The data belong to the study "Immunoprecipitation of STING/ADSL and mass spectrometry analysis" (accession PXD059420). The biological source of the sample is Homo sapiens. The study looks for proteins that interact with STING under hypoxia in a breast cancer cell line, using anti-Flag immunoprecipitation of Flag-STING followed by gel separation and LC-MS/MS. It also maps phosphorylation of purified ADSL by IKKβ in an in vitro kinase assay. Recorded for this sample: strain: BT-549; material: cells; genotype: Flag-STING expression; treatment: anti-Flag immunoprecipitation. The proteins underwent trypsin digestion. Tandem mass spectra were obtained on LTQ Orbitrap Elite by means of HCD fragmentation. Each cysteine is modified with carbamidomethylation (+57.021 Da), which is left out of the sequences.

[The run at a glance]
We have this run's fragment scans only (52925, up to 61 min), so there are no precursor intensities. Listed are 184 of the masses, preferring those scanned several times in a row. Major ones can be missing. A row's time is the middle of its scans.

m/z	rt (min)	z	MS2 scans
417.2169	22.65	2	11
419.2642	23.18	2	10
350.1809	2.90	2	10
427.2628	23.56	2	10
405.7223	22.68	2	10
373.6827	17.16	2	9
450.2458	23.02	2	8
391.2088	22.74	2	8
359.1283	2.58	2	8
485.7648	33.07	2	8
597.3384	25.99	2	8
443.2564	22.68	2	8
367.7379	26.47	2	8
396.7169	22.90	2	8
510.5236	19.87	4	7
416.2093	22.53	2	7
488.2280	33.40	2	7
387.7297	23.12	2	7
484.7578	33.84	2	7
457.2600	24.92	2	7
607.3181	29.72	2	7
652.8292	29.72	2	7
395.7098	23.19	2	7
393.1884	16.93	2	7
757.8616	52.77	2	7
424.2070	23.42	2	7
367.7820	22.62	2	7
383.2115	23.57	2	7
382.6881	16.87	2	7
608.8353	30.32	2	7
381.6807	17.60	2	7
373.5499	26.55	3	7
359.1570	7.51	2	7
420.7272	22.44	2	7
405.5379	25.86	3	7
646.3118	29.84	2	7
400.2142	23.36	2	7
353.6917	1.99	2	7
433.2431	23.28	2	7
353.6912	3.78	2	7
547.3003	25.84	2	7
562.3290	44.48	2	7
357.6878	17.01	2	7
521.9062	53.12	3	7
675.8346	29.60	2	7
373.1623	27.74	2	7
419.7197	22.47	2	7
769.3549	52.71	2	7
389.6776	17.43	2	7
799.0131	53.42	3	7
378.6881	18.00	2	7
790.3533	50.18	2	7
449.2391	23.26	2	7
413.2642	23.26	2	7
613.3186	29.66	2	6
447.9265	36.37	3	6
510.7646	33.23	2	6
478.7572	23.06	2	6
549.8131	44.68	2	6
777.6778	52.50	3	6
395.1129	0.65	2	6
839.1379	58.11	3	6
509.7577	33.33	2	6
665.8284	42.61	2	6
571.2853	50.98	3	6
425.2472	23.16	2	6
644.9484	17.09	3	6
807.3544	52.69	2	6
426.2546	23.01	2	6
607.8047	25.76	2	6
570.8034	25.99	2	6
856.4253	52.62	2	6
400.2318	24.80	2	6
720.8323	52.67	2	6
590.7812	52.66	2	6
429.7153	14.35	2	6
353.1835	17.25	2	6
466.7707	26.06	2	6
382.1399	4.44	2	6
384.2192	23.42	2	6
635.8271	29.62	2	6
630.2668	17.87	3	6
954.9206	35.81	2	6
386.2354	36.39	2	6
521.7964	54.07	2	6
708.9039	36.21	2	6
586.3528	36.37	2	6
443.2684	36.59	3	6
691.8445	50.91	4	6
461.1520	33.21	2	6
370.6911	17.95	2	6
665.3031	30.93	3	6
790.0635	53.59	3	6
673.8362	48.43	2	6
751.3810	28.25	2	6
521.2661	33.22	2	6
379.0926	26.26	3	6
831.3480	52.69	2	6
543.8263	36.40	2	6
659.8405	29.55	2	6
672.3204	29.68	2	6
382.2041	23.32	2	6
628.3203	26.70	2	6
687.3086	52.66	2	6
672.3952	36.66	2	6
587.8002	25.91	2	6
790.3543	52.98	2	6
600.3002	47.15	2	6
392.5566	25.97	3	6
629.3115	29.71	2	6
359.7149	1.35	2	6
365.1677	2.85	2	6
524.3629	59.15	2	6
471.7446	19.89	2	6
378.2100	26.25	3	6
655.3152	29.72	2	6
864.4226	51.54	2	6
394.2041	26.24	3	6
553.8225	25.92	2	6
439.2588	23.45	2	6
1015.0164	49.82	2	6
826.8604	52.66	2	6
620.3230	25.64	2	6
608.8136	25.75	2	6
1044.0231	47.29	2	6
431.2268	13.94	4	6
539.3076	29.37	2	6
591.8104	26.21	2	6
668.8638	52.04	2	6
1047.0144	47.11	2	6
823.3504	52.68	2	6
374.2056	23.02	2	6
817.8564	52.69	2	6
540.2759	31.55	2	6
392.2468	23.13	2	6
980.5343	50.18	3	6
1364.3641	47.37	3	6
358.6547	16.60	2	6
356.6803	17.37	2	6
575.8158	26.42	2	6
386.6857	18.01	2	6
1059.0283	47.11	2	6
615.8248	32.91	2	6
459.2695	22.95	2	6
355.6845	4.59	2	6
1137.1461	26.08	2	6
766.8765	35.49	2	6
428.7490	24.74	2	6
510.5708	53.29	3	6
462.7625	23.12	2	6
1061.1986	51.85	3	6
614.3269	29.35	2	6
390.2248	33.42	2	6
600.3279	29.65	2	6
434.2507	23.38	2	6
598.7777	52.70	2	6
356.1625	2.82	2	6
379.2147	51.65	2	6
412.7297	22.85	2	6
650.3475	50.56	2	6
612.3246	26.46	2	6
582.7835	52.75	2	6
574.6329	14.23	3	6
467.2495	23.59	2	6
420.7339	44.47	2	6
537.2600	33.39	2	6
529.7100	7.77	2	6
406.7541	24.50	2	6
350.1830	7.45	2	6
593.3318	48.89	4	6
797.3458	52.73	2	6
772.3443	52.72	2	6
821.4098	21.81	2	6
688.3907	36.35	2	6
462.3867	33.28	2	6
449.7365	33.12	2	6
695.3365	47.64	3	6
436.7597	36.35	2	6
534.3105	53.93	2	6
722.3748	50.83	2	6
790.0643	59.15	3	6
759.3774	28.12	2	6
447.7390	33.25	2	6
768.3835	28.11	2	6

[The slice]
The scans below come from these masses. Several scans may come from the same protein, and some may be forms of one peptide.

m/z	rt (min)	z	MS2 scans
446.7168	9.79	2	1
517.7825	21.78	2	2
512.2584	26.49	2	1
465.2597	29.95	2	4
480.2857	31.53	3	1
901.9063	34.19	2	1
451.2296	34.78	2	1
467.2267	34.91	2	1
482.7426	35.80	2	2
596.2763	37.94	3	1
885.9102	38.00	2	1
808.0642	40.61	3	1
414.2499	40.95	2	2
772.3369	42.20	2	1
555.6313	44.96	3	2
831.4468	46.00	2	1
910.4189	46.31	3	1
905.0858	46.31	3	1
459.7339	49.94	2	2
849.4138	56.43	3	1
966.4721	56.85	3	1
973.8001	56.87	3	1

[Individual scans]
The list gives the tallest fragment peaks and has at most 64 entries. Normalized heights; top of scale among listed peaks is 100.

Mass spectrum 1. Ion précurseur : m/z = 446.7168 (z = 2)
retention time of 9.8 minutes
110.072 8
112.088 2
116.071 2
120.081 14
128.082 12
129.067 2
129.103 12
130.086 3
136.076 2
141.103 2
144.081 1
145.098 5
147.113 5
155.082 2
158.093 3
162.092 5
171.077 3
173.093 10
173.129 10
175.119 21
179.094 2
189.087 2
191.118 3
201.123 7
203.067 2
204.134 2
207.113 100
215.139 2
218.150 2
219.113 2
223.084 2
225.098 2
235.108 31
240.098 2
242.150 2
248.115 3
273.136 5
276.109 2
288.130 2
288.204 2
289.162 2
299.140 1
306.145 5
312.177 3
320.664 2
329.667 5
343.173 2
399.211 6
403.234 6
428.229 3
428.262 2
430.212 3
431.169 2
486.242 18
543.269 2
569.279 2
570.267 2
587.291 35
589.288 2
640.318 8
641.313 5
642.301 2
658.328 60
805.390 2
Suggested sequence: no peptide assigned

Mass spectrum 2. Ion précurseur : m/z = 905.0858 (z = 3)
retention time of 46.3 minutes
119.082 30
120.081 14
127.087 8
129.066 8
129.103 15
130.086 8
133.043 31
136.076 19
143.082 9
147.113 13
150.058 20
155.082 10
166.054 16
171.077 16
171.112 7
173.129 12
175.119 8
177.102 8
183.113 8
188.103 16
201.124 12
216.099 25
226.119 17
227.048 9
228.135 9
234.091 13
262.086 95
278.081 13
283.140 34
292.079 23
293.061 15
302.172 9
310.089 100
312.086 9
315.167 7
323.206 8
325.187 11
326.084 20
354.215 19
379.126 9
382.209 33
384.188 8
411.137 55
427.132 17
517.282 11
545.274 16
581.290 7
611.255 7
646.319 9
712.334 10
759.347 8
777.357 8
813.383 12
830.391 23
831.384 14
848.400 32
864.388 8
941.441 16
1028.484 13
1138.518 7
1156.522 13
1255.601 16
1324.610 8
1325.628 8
Suggested sequence: GPQVYTMAPPKEEMTQSQVSITCM (very likely, 90%)
Marked peaks: 310.089 (y2), 411.137 (y3), 283.140 (b3), 382.209 (b4), 848.400 (b8), 133.043 (Imm-C(cam)), 830.391 (b8-H2O), 292.079 (y2-H2O), 150.058 (y1), 136.076 (Imm-Y), 354.215 (a4), 545.274 (b5), 325.187 (int(PQV)), 712.334 (int(PPKEEM)), 155.082 (b2), 646.319 (b6), 302.172 (int(SIT)), 777.357 (b7), 323.206 (int(PPK)), 759.347 (b7-H2O), 127.087 (a2), 611.255 (y5), 315.167 (int(SQV)), 581.290 (int(PPKEE))

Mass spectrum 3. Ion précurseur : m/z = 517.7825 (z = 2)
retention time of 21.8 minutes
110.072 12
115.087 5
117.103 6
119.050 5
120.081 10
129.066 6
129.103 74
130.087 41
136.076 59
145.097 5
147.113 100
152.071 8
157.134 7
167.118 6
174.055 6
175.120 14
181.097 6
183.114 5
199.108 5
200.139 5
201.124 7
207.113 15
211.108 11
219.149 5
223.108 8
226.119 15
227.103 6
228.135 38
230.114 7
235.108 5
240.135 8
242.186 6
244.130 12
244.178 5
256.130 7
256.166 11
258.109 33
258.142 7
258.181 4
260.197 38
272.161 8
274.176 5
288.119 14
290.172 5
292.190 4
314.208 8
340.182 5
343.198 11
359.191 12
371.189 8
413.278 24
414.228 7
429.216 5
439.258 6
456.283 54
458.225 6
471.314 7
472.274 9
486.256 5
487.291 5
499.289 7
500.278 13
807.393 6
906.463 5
Suggested sequence: KVDW[Oxidation]LTEK (likely, 65%)
Marked peaks: 147.113 (y1), 129.103 (y1-H2O), 130.087 (y1-NH3), 359.191 (y3-H2O), 343.198 (b3), 472.274 (y4-H2O), 258.142 (y2-H2O), 807.393 (y6), 906.463 (y7)

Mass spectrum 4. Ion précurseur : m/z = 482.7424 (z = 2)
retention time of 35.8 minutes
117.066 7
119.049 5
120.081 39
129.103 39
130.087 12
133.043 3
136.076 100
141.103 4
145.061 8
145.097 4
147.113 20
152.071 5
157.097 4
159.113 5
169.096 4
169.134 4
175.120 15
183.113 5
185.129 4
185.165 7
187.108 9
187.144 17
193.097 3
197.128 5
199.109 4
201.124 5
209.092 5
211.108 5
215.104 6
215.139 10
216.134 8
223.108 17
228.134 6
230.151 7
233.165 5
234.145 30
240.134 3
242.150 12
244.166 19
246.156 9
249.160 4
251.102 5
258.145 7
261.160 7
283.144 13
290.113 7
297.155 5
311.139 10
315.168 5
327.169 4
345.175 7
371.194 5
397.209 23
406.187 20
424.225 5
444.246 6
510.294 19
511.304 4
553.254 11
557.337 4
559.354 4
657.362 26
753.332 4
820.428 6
Suggested sequence: GSYFLYSK (very likely, 95%)
Marked peaks: 136.076 (Imm-Y), 120.081 (Imm-F), 129.103 (y1-H2O), 234.145 (y2), 657.362 (y5), 397.209 (y3), 147.113 (y1), 510.294 (y4), 223.108 (int(SY-CO)), 283.144 (int(YF-CO)), 130.087 (y1-NH3), 311.139 (int(YF)), 145.061 (b2), 216.134 (y2-H2O), 290.113 (b3-H2O), 117.066 (a2), 261.160 (int(FL)), 820.428 (y6), 251.102 (int(SY)), 424.225 (int(YFL)), 233.165 (int(FL-CO))

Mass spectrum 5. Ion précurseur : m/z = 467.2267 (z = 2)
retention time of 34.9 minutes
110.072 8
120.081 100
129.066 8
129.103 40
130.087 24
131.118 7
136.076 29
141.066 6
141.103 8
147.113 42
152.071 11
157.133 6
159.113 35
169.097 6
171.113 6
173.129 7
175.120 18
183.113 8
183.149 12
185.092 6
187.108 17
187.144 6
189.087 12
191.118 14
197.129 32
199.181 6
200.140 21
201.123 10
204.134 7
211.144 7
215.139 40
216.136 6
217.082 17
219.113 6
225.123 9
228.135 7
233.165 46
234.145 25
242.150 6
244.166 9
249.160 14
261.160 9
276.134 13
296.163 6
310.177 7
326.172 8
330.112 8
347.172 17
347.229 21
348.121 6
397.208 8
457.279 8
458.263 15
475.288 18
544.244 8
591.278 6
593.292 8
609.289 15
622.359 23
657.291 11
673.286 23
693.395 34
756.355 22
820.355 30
Suggested sequence: LFEM[Dioxidation]AYK (very likely, 90%)
Marked peaks: 120.081 (Imm-F), 233.165 (a2), 147.113 (y1), 129.103 (y1-H2O), 820.355 (y6), 136.076 (Imm-Y), 130.087 (y1-NH3), 673.286 (y5), 261.160 (b2), 544.244 (y4), 310.177 (y2)

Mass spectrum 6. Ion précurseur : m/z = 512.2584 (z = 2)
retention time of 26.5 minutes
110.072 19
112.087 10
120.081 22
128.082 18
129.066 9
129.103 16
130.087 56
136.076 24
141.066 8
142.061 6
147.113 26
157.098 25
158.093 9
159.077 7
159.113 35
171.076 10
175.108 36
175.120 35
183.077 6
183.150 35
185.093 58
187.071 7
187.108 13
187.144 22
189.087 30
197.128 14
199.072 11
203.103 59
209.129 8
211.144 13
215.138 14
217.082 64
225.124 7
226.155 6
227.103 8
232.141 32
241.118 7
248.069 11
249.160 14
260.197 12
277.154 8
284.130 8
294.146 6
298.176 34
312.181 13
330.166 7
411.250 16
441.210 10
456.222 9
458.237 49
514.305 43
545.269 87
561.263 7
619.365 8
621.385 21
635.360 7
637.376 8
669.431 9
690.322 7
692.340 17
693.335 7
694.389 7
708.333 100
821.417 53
Suggested sequence: not identified

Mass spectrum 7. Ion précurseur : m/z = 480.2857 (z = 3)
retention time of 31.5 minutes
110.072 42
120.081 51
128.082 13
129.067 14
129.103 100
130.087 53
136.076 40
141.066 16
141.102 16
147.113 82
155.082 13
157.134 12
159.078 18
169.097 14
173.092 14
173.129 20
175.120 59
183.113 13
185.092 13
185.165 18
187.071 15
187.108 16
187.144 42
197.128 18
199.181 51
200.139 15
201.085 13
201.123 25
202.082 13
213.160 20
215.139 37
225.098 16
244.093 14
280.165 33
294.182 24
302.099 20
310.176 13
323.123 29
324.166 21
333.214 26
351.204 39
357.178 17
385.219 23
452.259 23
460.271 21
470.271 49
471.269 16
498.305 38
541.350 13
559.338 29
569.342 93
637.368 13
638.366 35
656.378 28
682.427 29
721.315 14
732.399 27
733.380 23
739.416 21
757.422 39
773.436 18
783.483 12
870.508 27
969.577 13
Suggested sequence: DRLLASTLVHSVK (near certain, 99%)
Marked peaks: 129.103 (y1-H2O), 569.342 (b5), 147.113 (y1), 130.087 (y1-NH3), 470.271 (y4), 110.072 (Imm-H), 757.422 (b7), 498.305 (b4), 638.366 (b6-H2O), 682.427 (y6), 656.378 (b6), 870.508 (b8), 333.214 (y3), 452.259 (y4-H2O), 385.219 (b3), 739.416 (b7-H2O), 324.166 (int(VHS)), 969.577 (b9), 541.350 (a5)

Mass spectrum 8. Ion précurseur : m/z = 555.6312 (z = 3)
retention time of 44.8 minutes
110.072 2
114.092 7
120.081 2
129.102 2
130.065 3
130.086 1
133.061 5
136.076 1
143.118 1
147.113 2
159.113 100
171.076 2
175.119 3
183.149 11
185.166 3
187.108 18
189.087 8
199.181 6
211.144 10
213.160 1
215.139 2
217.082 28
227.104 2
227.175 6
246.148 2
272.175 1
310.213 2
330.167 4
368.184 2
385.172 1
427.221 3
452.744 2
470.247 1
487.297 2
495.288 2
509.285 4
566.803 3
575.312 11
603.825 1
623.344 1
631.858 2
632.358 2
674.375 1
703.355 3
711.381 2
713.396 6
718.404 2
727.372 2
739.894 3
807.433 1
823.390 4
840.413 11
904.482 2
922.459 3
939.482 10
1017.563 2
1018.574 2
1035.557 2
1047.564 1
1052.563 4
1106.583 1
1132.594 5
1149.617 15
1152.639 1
Suggested sequence: SVSELPIVHRDWLN (near certain, 99%)
Marked peaks: 159.113 (a2), 217.082 (int(SE)), 187.108 (b2), 1149.617 (y9), 183.149 (int(LP-CO)), 840.413 (y6), 575.312 (y9^2+), 939.482 (y7), 211.144 (int(LP)), 189.087 (int(SE-CO)), 1132.594 (y9-NH3), 133.061 (y1), 1052.563 (y8), 330.167 (int(SEL)), 823.390 (y6-NH3), 427.221 (int(SELP)), 922.459 (y7-NH3), 703.355 (y5), 566.803 (y9-NH3^2+), 185.166 (int(IV-CO)), 739.894 (y12^2+), 310.213 (int(PIV)), 246.148 (y2), 110.072 (Imm-H), 718.404 (int(PIVHRD)), 631.858 (y10^2+), 385.172 (b4-H2O), 213.160 (int(IV)), 623.344 (y10-NH3^2+), 470.247 (y7^2+)

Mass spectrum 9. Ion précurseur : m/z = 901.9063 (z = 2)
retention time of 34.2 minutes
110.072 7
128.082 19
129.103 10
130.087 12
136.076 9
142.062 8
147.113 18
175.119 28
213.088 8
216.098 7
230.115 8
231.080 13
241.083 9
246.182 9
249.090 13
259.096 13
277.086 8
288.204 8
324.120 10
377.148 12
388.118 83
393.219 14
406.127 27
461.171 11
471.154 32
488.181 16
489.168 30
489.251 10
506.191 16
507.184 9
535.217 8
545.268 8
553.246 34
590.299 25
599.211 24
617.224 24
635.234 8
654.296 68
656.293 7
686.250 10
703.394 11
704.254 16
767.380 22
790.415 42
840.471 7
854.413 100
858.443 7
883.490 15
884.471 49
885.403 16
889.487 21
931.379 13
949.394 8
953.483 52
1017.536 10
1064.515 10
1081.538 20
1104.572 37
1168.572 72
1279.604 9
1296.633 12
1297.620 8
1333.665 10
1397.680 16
Suggested sequence: EEM[Oxidation]TQSQVSITCM[Oxidation]VK (near certain, 99%)
Marked peaks: 854.413 (y7), 388.118 (b3-H2O), 1168.572 (y10), 654.296 (y5), 953.483 (y8), 790.415 (y7-CH4SO), 1104.572 (y10-CH4SO), 553.246 (y4), 489.168 (b4-H2O), 406.127 (b3), 590.299 (y5-CH4SO), 617.224 (b5-H2O), 767.380 (y6), 889.487 (y8-CH4SO), 1081.538 (y9), 147.113 (y1), 1397.680 (y12), 704.254 (b6-H2O), 885.403 (b8-CH4SO), 506.191 (int(EM[Oxidation]TQ)), 393.219 (y3), 931.379 (b8-H2O), 231.080 (int(M[Oxidation]T-H2O)), 249.090 (int(M[Oxidation]T)), 259.096 (b2), 377.148 (int(M[Oxidation]TQ)), 1296.633 (y11), 130.087 (y1-NH3), 129.103 (y1-H2O), 1017.536 (y9-CH4SO), 489.251 (y4-CH4SO), 1064.515 (y9-NH3), 1279.604 (y11-NH3), 246.182 (y2), 241.083 (b2-H2O), 277.086 (int(EM[Oxidation])), 949.394 (b8), 635.234 (b5), 230.115 (int(TQ)), 216.098 (int(QS))

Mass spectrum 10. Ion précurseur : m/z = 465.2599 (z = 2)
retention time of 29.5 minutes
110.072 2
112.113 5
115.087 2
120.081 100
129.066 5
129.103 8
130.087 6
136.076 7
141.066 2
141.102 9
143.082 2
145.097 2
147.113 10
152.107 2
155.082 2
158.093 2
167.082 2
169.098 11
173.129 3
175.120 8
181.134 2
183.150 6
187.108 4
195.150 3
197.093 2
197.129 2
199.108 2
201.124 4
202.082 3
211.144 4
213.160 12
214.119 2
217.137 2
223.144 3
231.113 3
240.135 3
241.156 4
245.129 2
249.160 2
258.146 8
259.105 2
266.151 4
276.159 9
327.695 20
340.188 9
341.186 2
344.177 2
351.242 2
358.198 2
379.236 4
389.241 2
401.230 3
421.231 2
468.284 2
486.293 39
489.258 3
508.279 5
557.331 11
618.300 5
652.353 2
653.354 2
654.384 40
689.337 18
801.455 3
Suggested sequence: GAFPAPIEK (near certain, 99%)
Marked peaks: 120.081 (Imm-F), 654.384 (y6), 486.293 (y4), 327.695 (y6^2+), 169.098 (int(PA)), 557.331 (y5), 147.113 (y1), 340.188 (int(PIE)), 141.102 (int(PA-CO)), 276.159 (y2), 129.103 (y1-H2O), 258.146 (y2-H2O), 183.150 (int(PI-CO)), 130.087 (y1-NH3), 508.279 (int(PAPIE)), 129.066 (b2), 211.144 (int(PI)), 379.236 (int(PAPI)), 266.151 (int(PAP)), 401.230 (y7^2+), 801.455 (y7), 389.241 (y3), 245.129 (int(FP)), 468.284 (y4-H2O)

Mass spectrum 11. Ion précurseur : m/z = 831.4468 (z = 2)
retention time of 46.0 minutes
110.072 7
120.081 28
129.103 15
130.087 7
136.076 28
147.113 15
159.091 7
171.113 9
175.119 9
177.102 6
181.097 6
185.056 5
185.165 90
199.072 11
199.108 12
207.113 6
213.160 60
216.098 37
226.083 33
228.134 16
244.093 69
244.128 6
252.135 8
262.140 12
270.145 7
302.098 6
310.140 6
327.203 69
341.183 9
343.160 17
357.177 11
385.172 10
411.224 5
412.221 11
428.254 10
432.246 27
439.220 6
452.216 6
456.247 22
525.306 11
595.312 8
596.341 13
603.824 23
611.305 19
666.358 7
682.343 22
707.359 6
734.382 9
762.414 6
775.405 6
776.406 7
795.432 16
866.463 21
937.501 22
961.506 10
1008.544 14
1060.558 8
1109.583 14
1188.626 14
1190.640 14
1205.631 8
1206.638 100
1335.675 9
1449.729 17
Suggested sequence: no reliable match

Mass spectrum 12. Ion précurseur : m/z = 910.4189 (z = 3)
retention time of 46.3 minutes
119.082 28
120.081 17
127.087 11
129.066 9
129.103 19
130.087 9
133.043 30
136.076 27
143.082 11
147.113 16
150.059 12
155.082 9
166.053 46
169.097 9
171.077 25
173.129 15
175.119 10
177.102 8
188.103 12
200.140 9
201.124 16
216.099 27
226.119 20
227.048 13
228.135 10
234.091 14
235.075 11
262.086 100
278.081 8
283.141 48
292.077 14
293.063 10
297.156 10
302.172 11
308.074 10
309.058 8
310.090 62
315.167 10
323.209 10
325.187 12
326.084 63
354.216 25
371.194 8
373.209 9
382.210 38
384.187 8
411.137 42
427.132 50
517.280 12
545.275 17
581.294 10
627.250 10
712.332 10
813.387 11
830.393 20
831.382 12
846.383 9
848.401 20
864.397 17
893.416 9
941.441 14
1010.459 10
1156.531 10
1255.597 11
Compared with scan 2, this peptide measures about 16.00 Da heavier. The peaks in common include scan 2's b2, b3, b4, b5 and b8. Shifted by that mass: scan 2's y1 to 166.053, y2 to 326.084, y3 to 427.132, y5 to 627.250.
Suggested sequence: GPQVYTMAPPKEEMTQSQVSITCM[Oxidation] (likely, 65%) / GPQVYTMAPPKEEM[Oxidation]TQSQVSITCM (long shot, 15%)
Marked peaks for the first candidate: 262.086 (y2-CH4SO), 326.084 (y2), 427.132 (y3), 283.141 (b3), 166.053 (y1), 382.210 (b4), 133.043 (Imm-C(cam)), 136.076 (Imm-Y), 354.216 (a4), 830.393 (b8-H2O), 848.401 (b8), 545.275 (b5), 517.280 (a5), 325.187 (int(PQV)), 127.087 (a2), 302.172 (int(SIT)), 308.074 (y2-H2O), 581.294 (int(PPKEE)), 712.332 (int(PPKEEM)), 297.156 (int(SQV-H2O)), 323.209 (int(PPK)), 627.250 (y5), 315.167 (int(SQV)), 155.082 (b2)

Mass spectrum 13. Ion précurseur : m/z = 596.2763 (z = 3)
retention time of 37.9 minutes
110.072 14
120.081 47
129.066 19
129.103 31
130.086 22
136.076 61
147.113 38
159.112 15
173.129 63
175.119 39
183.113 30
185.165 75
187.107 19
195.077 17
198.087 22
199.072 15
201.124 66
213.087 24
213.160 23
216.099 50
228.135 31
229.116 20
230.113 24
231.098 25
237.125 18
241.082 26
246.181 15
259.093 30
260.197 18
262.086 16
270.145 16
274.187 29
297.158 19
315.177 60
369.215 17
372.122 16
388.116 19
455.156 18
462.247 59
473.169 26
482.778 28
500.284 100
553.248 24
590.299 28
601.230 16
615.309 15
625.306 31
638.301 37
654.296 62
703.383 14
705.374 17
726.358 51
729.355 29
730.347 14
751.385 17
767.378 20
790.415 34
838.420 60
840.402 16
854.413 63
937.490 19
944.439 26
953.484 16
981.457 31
Against scan 9, the neutral mass is about 15.99 Da lighter. Recurring here: scan 9's b2, y1, y2, y4, y5, y6, y7 and y8.
Suggested sequence: EEMTQSQVSITCM[Oxidation]VK (near certain, 99%)
Marked peaks: 854.413 (y7), 654.296 (y5), 147.113 (y1), 790.415 (y7-CH4SO), 129.103 (y1-H2O), 259.093 (b2), 590.299 (y5-CH4SO), 473.169 (b4-H2O), 241.082 (b2-H2O), 231.098 (a2), 553.248 (y4), 130.086 (y1-NH3), 767.378 (y6), 953.484 (y8), 601.230 (b5-H2O), 372.122 (b3-H2O), 246.181 (y2), 703.383 (y6-CH4SO)

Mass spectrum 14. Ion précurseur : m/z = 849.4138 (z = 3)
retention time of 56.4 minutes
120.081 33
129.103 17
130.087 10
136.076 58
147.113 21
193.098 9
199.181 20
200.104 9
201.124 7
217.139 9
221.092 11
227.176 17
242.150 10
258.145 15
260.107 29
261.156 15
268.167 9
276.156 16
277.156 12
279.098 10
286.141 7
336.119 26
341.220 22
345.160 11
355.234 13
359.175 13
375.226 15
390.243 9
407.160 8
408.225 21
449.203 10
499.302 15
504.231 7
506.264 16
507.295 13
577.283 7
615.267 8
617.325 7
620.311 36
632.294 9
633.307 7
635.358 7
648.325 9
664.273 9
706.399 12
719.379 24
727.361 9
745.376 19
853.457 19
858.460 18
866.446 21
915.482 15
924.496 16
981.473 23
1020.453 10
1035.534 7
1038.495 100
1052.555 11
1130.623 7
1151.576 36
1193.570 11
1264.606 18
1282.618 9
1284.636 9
Suggested sequence: VCVFAAQEDLETMQAFAQVFNK (near certain, 99%)
Marked peaks: 120.081 (Imm-F), 260.107 (b2), 408.225 (y3), 147.113 (y1), 853.457 (y7), 129.103 (y1-H2O), 924.496 (y8), 261.156 (y2), 359.175 (b3), 507.295 (y4), 706.399 (y6), 1052.555 (y9), 130.087 (y1-NH3), 1020.453 (b9), 648.325 (b6), 1284.636 (y11), 635.358 (y5), 577.283 (b5), 1035.534 (y9-NH3)

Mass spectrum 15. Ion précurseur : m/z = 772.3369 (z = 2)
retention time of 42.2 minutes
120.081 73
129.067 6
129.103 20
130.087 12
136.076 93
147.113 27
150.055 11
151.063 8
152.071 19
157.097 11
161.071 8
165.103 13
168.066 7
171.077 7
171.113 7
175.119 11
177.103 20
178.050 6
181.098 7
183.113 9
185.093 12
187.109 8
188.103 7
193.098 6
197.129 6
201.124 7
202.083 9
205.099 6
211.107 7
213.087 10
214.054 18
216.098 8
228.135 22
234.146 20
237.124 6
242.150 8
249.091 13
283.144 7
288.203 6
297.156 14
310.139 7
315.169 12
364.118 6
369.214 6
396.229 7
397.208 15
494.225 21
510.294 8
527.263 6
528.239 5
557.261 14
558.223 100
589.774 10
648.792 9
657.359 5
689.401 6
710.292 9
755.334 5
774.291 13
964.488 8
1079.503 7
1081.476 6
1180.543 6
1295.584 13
Relative to scan 4, the neutral mass is about 579.19 Da heavier. Shared peaks include scan 4's y1, y2, y3, y4 and y5.
Suggested sequence: TM[Oxidation]DTDGSYFLYSK (near certain, 99%)
Marked peaks: 136.076 (Imm-Y), 120.081 (Imm-F), 147.113 (y1), 129.103 (y1-H2O), 234.146 (y2), 397.208 (y3), 1295.584 (y11), 249.091 (b2), 130.087 (y1-NH3), 185.093 (b2-CH4SO), 510.294 (y4), 964.488 (y8), 1079.503 (y9), 364.118 (b3), 657.359 (y5)

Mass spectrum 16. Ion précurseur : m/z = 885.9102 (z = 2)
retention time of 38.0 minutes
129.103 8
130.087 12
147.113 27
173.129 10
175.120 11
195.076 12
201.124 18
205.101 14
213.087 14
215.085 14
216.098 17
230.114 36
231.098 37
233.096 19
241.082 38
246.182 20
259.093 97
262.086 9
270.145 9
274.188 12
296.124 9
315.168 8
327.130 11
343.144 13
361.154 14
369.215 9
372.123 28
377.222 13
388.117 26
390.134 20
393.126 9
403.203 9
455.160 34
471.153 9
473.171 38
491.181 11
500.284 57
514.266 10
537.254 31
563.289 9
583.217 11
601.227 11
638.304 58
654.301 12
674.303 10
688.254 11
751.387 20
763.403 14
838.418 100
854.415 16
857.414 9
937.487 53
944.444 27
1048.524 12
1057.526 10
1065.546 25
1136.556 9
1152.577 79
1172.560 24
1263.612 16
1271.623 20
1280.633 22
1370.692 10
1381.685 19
Compared with scan 13, the neutral mass is about 16.00 Da lighter. The peaks in common include that scan's b2, y1 and y2. Shifted by that mass: scan 13's y4 to 537.254, y5 to 638.304, y6 to 751.387, y7 to 838.418, y8 to 937.487.
Suggested sequence: EEMTQSQVSITCMVK (near certain, 99%)
Marked peaks: 838.418 (y7), 259.093 (b2), 1152.577 (y10), 638.304 (y5), 937.487 (y8), 241.082 (b2-H2O), 473.171 (b4-H2O), 231.098 (a2), 230.114 (int(TQ)), 537.254 (y4), 372.123 (b3-H2O), 147.113 (y1), 1065.546 (y9), 1280.633 (y11), 751.387 (y6), 390.134 (b3), 246.182 (y2), 233.096 (int(MT)), 1381.685 (y12), 201.124 (int(SI)), 216.098 (int(QS)), 1263.612 (y11-NH3), 361.154 (int(MTQ)), 205.101 (int(MT-CO)), 215.085 (int(MT-H2O)), 377.222 (y3), 343.144 (int(MTQ-H2O)), 130.087 (y1-NH3), 1048.524 (y9-NH3), 491.181 (b4), 601.227 (b5-H2O), 173.129 (int(SI-CO)), 393.126 (int(TCM)), 262.086 (int(TC)), 129.103 (y1-H2O), 315.168 (int(SQV))

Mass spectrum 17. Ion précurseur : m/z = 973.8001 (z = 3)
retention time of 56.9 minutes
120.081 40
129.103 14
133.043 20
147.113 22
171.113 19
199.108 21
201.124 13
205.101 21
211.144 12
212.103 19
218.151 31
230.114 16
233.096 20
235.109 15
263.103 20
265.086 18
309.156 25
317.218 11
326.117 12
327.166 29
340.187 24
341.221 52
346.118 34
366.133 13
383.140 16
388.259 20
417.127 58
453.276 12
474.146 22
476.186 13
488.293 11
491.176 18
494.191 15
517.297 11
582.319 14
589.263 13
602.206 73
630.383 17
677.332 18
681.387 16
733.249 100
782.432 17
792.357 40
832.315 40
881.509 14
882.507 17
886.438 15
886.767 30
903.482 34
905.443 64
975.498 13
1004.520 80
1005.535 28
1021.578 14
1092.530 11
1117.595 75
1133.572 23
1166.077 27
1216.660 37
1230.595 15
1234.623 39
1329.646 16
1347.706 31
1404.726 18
Suggested sequence: FDPTQFQDCIIQGLTETGTDLEAVAK and a sodium ion in place of a proton (+21.982 Da), position not fixed by the fragments (very likely, 90%)
Marked peaks: 1004.520 (y10), 120.081 (Imm-F), 1234.623 (y12), 903.482 (y9), 1347.706 (y13), 218.151 (y2), 886.767 (y24^3+ iso1), 327.166 (int(PTQ)), 309.156 (int(PTQ-H2O)), 1133.572 (y11), 147.113 (y1), 133.043 (Imm-C(cam)), 388.259 (y4), 263.103 (b2), 1404.726 (y14), 630.383 (y6), 886.438 (y24^3+), 235.109 (a2), 129.103 (y1-H2O), 589.263 (b5), 201.124 (y2-NH3), 517.297 (y5), 317.218 (y3), 1092.530 (y20^2+)

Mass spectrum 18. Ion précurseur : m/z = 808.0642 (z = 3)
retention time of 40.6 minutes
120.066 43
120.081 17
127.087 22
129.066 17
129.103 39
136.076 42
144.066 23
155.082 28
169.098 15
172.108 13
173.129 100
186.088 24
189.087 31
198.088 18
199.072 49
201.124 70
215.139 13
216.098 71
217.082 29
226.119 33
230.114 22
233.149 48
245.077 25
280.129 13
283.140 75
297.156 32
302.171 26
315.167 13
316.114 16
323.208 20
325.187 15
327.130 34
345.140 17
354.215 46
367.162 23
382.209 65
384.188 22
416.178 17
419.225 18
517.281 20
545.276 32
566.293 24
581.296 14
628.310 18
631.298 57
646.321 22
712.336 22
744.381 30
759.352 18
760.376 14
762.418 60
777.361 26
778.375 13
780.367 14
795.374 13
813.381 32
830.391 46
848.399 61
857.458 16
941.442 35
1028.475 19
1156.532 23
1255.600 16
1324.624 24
Against scan 2, this peptide measures about 291.06 Da lighter. Recurring here: that scan's b2, b3, b4, b5, b6, b7 and b8.
Suggested sequence: GPQVYTMAPPKEEMTQSQVSIT (very likely, 90%)
Marked peaks: 283.140 (b3), 382.209 (b4), 848.399 (b8), 233.149 (y2), 830.391 (b8-H2O), 354.215 (a4), 120.066 (y1), 136.076 (Imm-Y), 297.156 (int(SQV-H2O)), 545.276 (b5), 155.082 (b2), 777.361 (b7), 302.171 (y3-H2O), 127.087 (a2), 646.321 (b6), 712.336 (int(PPKEEM)), 517.281 (a5), 323.208 (int(PPK)), 628.310 (b6-H2O), 759.352 (b7-H2O), 325.187 (int(PQV)), 780.367 (b14^2+), 581.296 (int(PPKEE)), 315.167 (int(SQV)), 215.139 (y2-H2O)

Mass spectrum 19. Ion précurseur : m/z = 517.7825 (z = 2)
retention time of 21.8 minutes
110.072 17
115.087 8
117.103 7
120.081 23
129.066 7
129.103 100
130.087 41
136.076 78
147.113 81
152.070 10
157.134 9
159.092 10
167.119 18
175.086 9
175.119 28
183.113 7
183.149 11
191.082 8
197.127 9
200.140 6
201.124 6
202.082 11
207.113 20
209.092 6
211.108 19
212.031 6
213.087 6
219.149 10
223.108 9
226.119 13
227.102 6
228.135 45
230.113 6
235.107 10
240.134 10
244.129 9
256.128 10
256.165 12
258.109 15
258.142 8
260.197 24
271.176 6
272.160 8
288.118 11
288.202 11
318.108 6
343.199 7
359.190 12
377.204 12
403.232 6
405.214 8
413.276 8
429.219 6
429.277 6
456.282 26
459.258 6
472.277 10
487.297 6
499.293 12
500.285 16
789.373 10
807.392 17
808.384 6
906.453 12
Suggested sequence: KVDW[Oxidation]LTEK (likely, 75%)
Marked peaks: 129.103 (y1-H2O), 147.113 (y1), 130.087 (y1-NH3), 807.392 (y6), 359.190 (y3-H2O), 906.453 (y7), 377.204 (y3), 159.092 (Imm-W), 789.373 (y6-H2O), 472.277 (y4-H2O), 343.199 (b3)

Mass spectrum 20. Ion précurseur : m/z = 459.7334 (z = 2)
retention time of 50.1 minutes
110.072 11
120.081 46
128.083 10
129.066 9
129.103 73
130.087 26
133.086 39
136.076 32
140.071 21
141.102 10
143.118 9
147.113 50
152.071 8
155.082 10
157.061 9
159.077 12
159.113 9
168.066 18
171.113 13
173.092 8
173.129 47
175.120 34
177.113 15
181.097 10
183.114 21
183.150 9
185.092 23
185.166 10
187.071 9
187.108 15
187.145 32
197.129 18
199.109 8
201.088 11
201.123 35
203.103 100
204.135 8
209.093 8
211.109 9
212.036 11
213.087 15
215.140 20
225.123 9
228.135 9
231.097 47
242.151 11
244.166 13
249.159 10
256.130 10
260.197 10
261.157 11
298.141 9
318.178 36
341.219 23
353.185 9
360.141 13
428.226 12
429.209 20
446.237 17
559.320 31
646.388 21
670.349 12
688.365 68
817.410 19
Suggested sequence: TEELQGNK (near certain, 99%)
Marked peaks: 203.103 (a2), 129.103 (y1-H2O), 688.365 (y6), 147.113 (y1), 231.097 (b2), 318.178 (y3), 559.320 (y5), 130.087 (y1-NH3), 429.209 (y4-NH3), 817.410 (y7), 446.237 (y4), 213.087 (b2-H2O), 360.141 (b3), 428.226 (y4-H2O), 670.349 (y6-H2O), 261.157 (y2)

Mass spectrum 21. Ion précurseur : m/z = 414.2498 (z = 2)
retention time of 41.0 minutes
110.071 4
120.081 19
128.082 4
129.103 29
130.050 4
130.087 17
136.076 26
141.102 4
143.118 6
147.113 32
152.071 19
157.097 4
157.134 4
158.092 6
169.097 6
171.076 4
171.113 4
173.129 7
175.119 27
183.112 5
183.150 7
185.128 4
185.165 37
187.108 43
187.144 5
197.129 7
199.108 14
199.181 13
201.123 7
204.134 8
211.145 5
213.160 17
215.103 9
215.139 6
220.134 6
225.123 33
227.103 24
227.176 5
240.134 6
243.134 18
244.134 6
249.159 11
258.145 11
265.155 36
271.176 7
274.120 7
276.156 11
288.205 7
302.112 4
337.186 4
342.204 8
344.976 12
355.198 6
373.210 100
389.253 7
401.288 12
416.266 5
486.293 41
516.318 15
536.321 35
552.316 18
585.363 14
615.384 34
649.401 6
Suggested sequence: [Acetyl]-SLVIPEK (near certain, 99%)
Marked peaks: 373.210 (y3), 486.293 (y4), 225.123 (b2-H2O), 147.113 (y1), 129.103 (y1-H2O), 243.134 (b2), 130.087 (y1-NH3), 585.363 (y5), 276.156 (y2), 258.145 (y2-H2O), 342.204 (b3), 215.139 (a2), 355.198 (y3-H2O), 130.050 (b1)

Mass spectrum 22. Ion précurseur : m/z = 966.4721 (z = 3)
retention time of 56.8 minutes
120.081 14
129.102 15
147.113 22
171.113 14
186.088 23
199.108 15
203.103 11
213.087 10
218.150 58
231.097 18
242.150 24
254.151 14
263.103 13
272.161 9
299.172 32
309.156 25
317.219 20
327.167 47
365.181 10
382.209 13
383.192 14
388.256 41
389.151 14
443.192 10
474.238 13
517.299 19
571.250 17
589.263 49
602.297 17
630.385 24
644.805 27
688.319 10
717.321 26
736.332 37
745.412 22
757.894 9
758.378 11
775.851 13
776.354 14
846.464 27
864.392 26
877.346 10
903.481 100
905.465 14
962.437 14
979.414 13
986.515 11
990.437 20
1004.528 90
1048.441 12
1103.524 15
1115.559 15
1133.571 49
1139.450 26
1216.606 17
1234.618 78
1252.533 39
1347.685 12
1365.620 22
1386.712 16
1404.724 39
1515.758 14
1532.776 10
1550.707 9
Compared with scan 17, this peptide measures about 21.98 Da lighter. The peaks in common include scan 17's y4, y5, y6, y9, y10, y11, y12 and y14.
Suggested sequence: FDPTQFQDCIIQGLTETGTDLEAVAK (near certain, 99%)
Marked peaks: 903.481 (y9), 1004.528 (y10), 1234.618 (y12), 218.150 (y2), 589.263 (b5), 1133.571 (y11), 327.167 (int(PTQ)), 388.256 (y4), 1404.724 (y14), 1252.533 (b10), 736.332 (b6), 299.172 (int(IQG)), 846.464 (y8), 1139.450 (b9), 717.321 (int(PTQFQD)), 864.392 (b7), 309.156 (int(PTQ-H2O)), 630.385 (y6), 242.150 (int(IQ)), 186.088 (int(QG)), 1365.620 (b11), 745.412 (y7), 147.113 (y1), 317.219 (y3), 517.299 (y5), 231.097 (int(TE)), 1216.606 (y12-H2O), 602.297 (int(PTQFQ)), 571.250 (b5-H2O), 1386.712 (y14-H2O), 199.108 (int(PT)), 129.102 (y1-H2O), 1115.559 (y11-H2O), 389.151 (int(DCI)), 171.113 (int(GL)), 120.081 (Imm-F), 254.151 (int(GLT-H2O)), 1515.758 (y15-NH3), 263.103 (b2), 474.238 (int(PTQF)), 979.414 (b8), 758.378 (y15-NH3^2+), 986.515 (y10-H2O), 203.103 (int(TE-CO)), 1532.776 (y15), 213.087 (int(DP)), 443.192 (b4-H2O), 757.894 (y15-H2O^2+), 1550.707 (b13), 272.161 (int(GLT))

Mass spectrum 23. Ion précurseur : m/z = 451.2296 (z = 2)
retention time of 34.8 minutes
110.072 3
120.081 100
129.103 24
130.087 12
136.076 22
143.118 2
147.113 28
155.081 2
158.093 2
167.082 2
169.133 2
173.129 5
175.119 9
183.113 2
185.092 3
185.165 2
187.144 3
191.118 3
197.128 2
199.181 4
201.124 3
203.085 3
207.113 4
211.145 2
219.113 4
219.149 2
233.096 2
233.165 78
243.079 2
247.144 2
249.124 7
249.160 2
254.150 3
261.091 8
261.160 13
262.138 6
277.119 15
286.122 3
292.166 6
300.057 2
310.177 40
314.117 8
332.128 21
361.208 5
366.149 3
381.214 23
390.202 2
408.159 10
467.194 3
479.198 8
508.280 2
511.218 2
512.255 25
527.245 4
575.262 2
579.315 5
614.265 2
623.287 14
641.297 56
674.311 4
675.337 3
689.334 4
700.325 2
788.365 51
Against scan 5, the neutral mass is about 31.99 Da lighter. Recurring here: scan 5's b2, y1 and y2. Moved by the same mass: that scan's y4 to 512.255, y5 to 641.297, y6 to 788.365.
Suggested sequence: LFEMAYK (near certain, 99%)
Marked peaks: 120.081 (Imm-F), 233.165 (a2), 641.297 (y5), 788.365 (y6), 310.177 (y2), 147.113 (y1), 512.255 (y4), 129.103 (y1-H2O), 381.214 (y3), 136.076 (Imm-Y), 332.128 (int(EMA)), 277.119 (int(FE)), 623.287 (y5-H2O), 261.160 (b2), 130.087 (y1-NH3), 408.159 (int(FEM)), 479.198 (int(FEMA)), 261.091 (int(EM)), 314.117 (int(EMA-H2O)), 249.124 (int(FE-CO)), 292.166 (y2-H2O), 203.085 (int(MA)), 366.149 (int(MAY)), 390.202 (b3), 233.096 (int(EM-CO)), 243.079 (int(EM-H2O))

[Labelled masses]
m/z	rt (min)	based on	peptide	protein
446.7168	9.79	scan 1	not assigned	-
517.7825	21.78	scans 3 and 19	KVDW[Oxidation]LTEK (uncertain)	EIF4A1 (or a close relative), if the peptide is right
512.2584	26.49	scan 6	not assigned	-
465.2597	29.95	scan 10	GAFPAPIEK	-
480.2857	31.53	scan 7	DRLLASTLVHSVK	BCLAF1
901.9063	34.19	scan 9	EEM[Oxidation]TQSQVSITCM[Oxidation]VK	-
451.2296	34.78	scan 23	LFEMAYK	HSPA9
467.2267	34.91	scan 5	LFEM[Dioxidation]AYK	HSPA9
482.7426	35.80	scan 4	GSYFLYSK	-
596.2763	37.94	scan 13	EEMTQSQVSITCM[Oxidation]VK	-
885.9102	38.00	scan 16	EEMTQSQVSITCMVK	-
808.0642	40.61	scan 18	GPQVYTMAPPKEEMTQSQVSIT	-
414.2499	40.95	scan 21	[Acetyl]-SLVIPEK	RPS18
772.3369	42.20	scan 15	TM[Oxidation]DTDGSYFLYSK	-
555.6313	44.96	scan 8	SVSELPIVHRDWLN	-
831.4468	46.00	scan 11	not assigned	-
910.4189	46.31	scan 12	GPQVYTMAPPKEEMTQSQVSITCM[Oxidation] (uncertain)	-
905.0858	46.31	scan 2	GPQVYTMAPPKEEMTQSQVSITCM	-
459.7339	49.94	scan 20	TEELQGNK	-
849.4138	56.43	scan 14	VCVFAAQEDLETMQAFAQVFNK	BZW1
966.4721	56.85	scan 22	FDPTQFQDCIIQGLTETGTDLEAVAK	BZW1
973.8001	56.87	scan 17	FDPTQFQDCIIQGLTETGTDLEAVAK + a sodium ion in place of a proton (+21.982 Da) (site open)	BZW1

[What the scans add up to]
- Scans 14, 17 and 22: 2 peptides of eIF5-mimic protein 2 (BZW1, Q7L1Q6). These scans cover residues 27-52 and 95-116 of its 419 residues.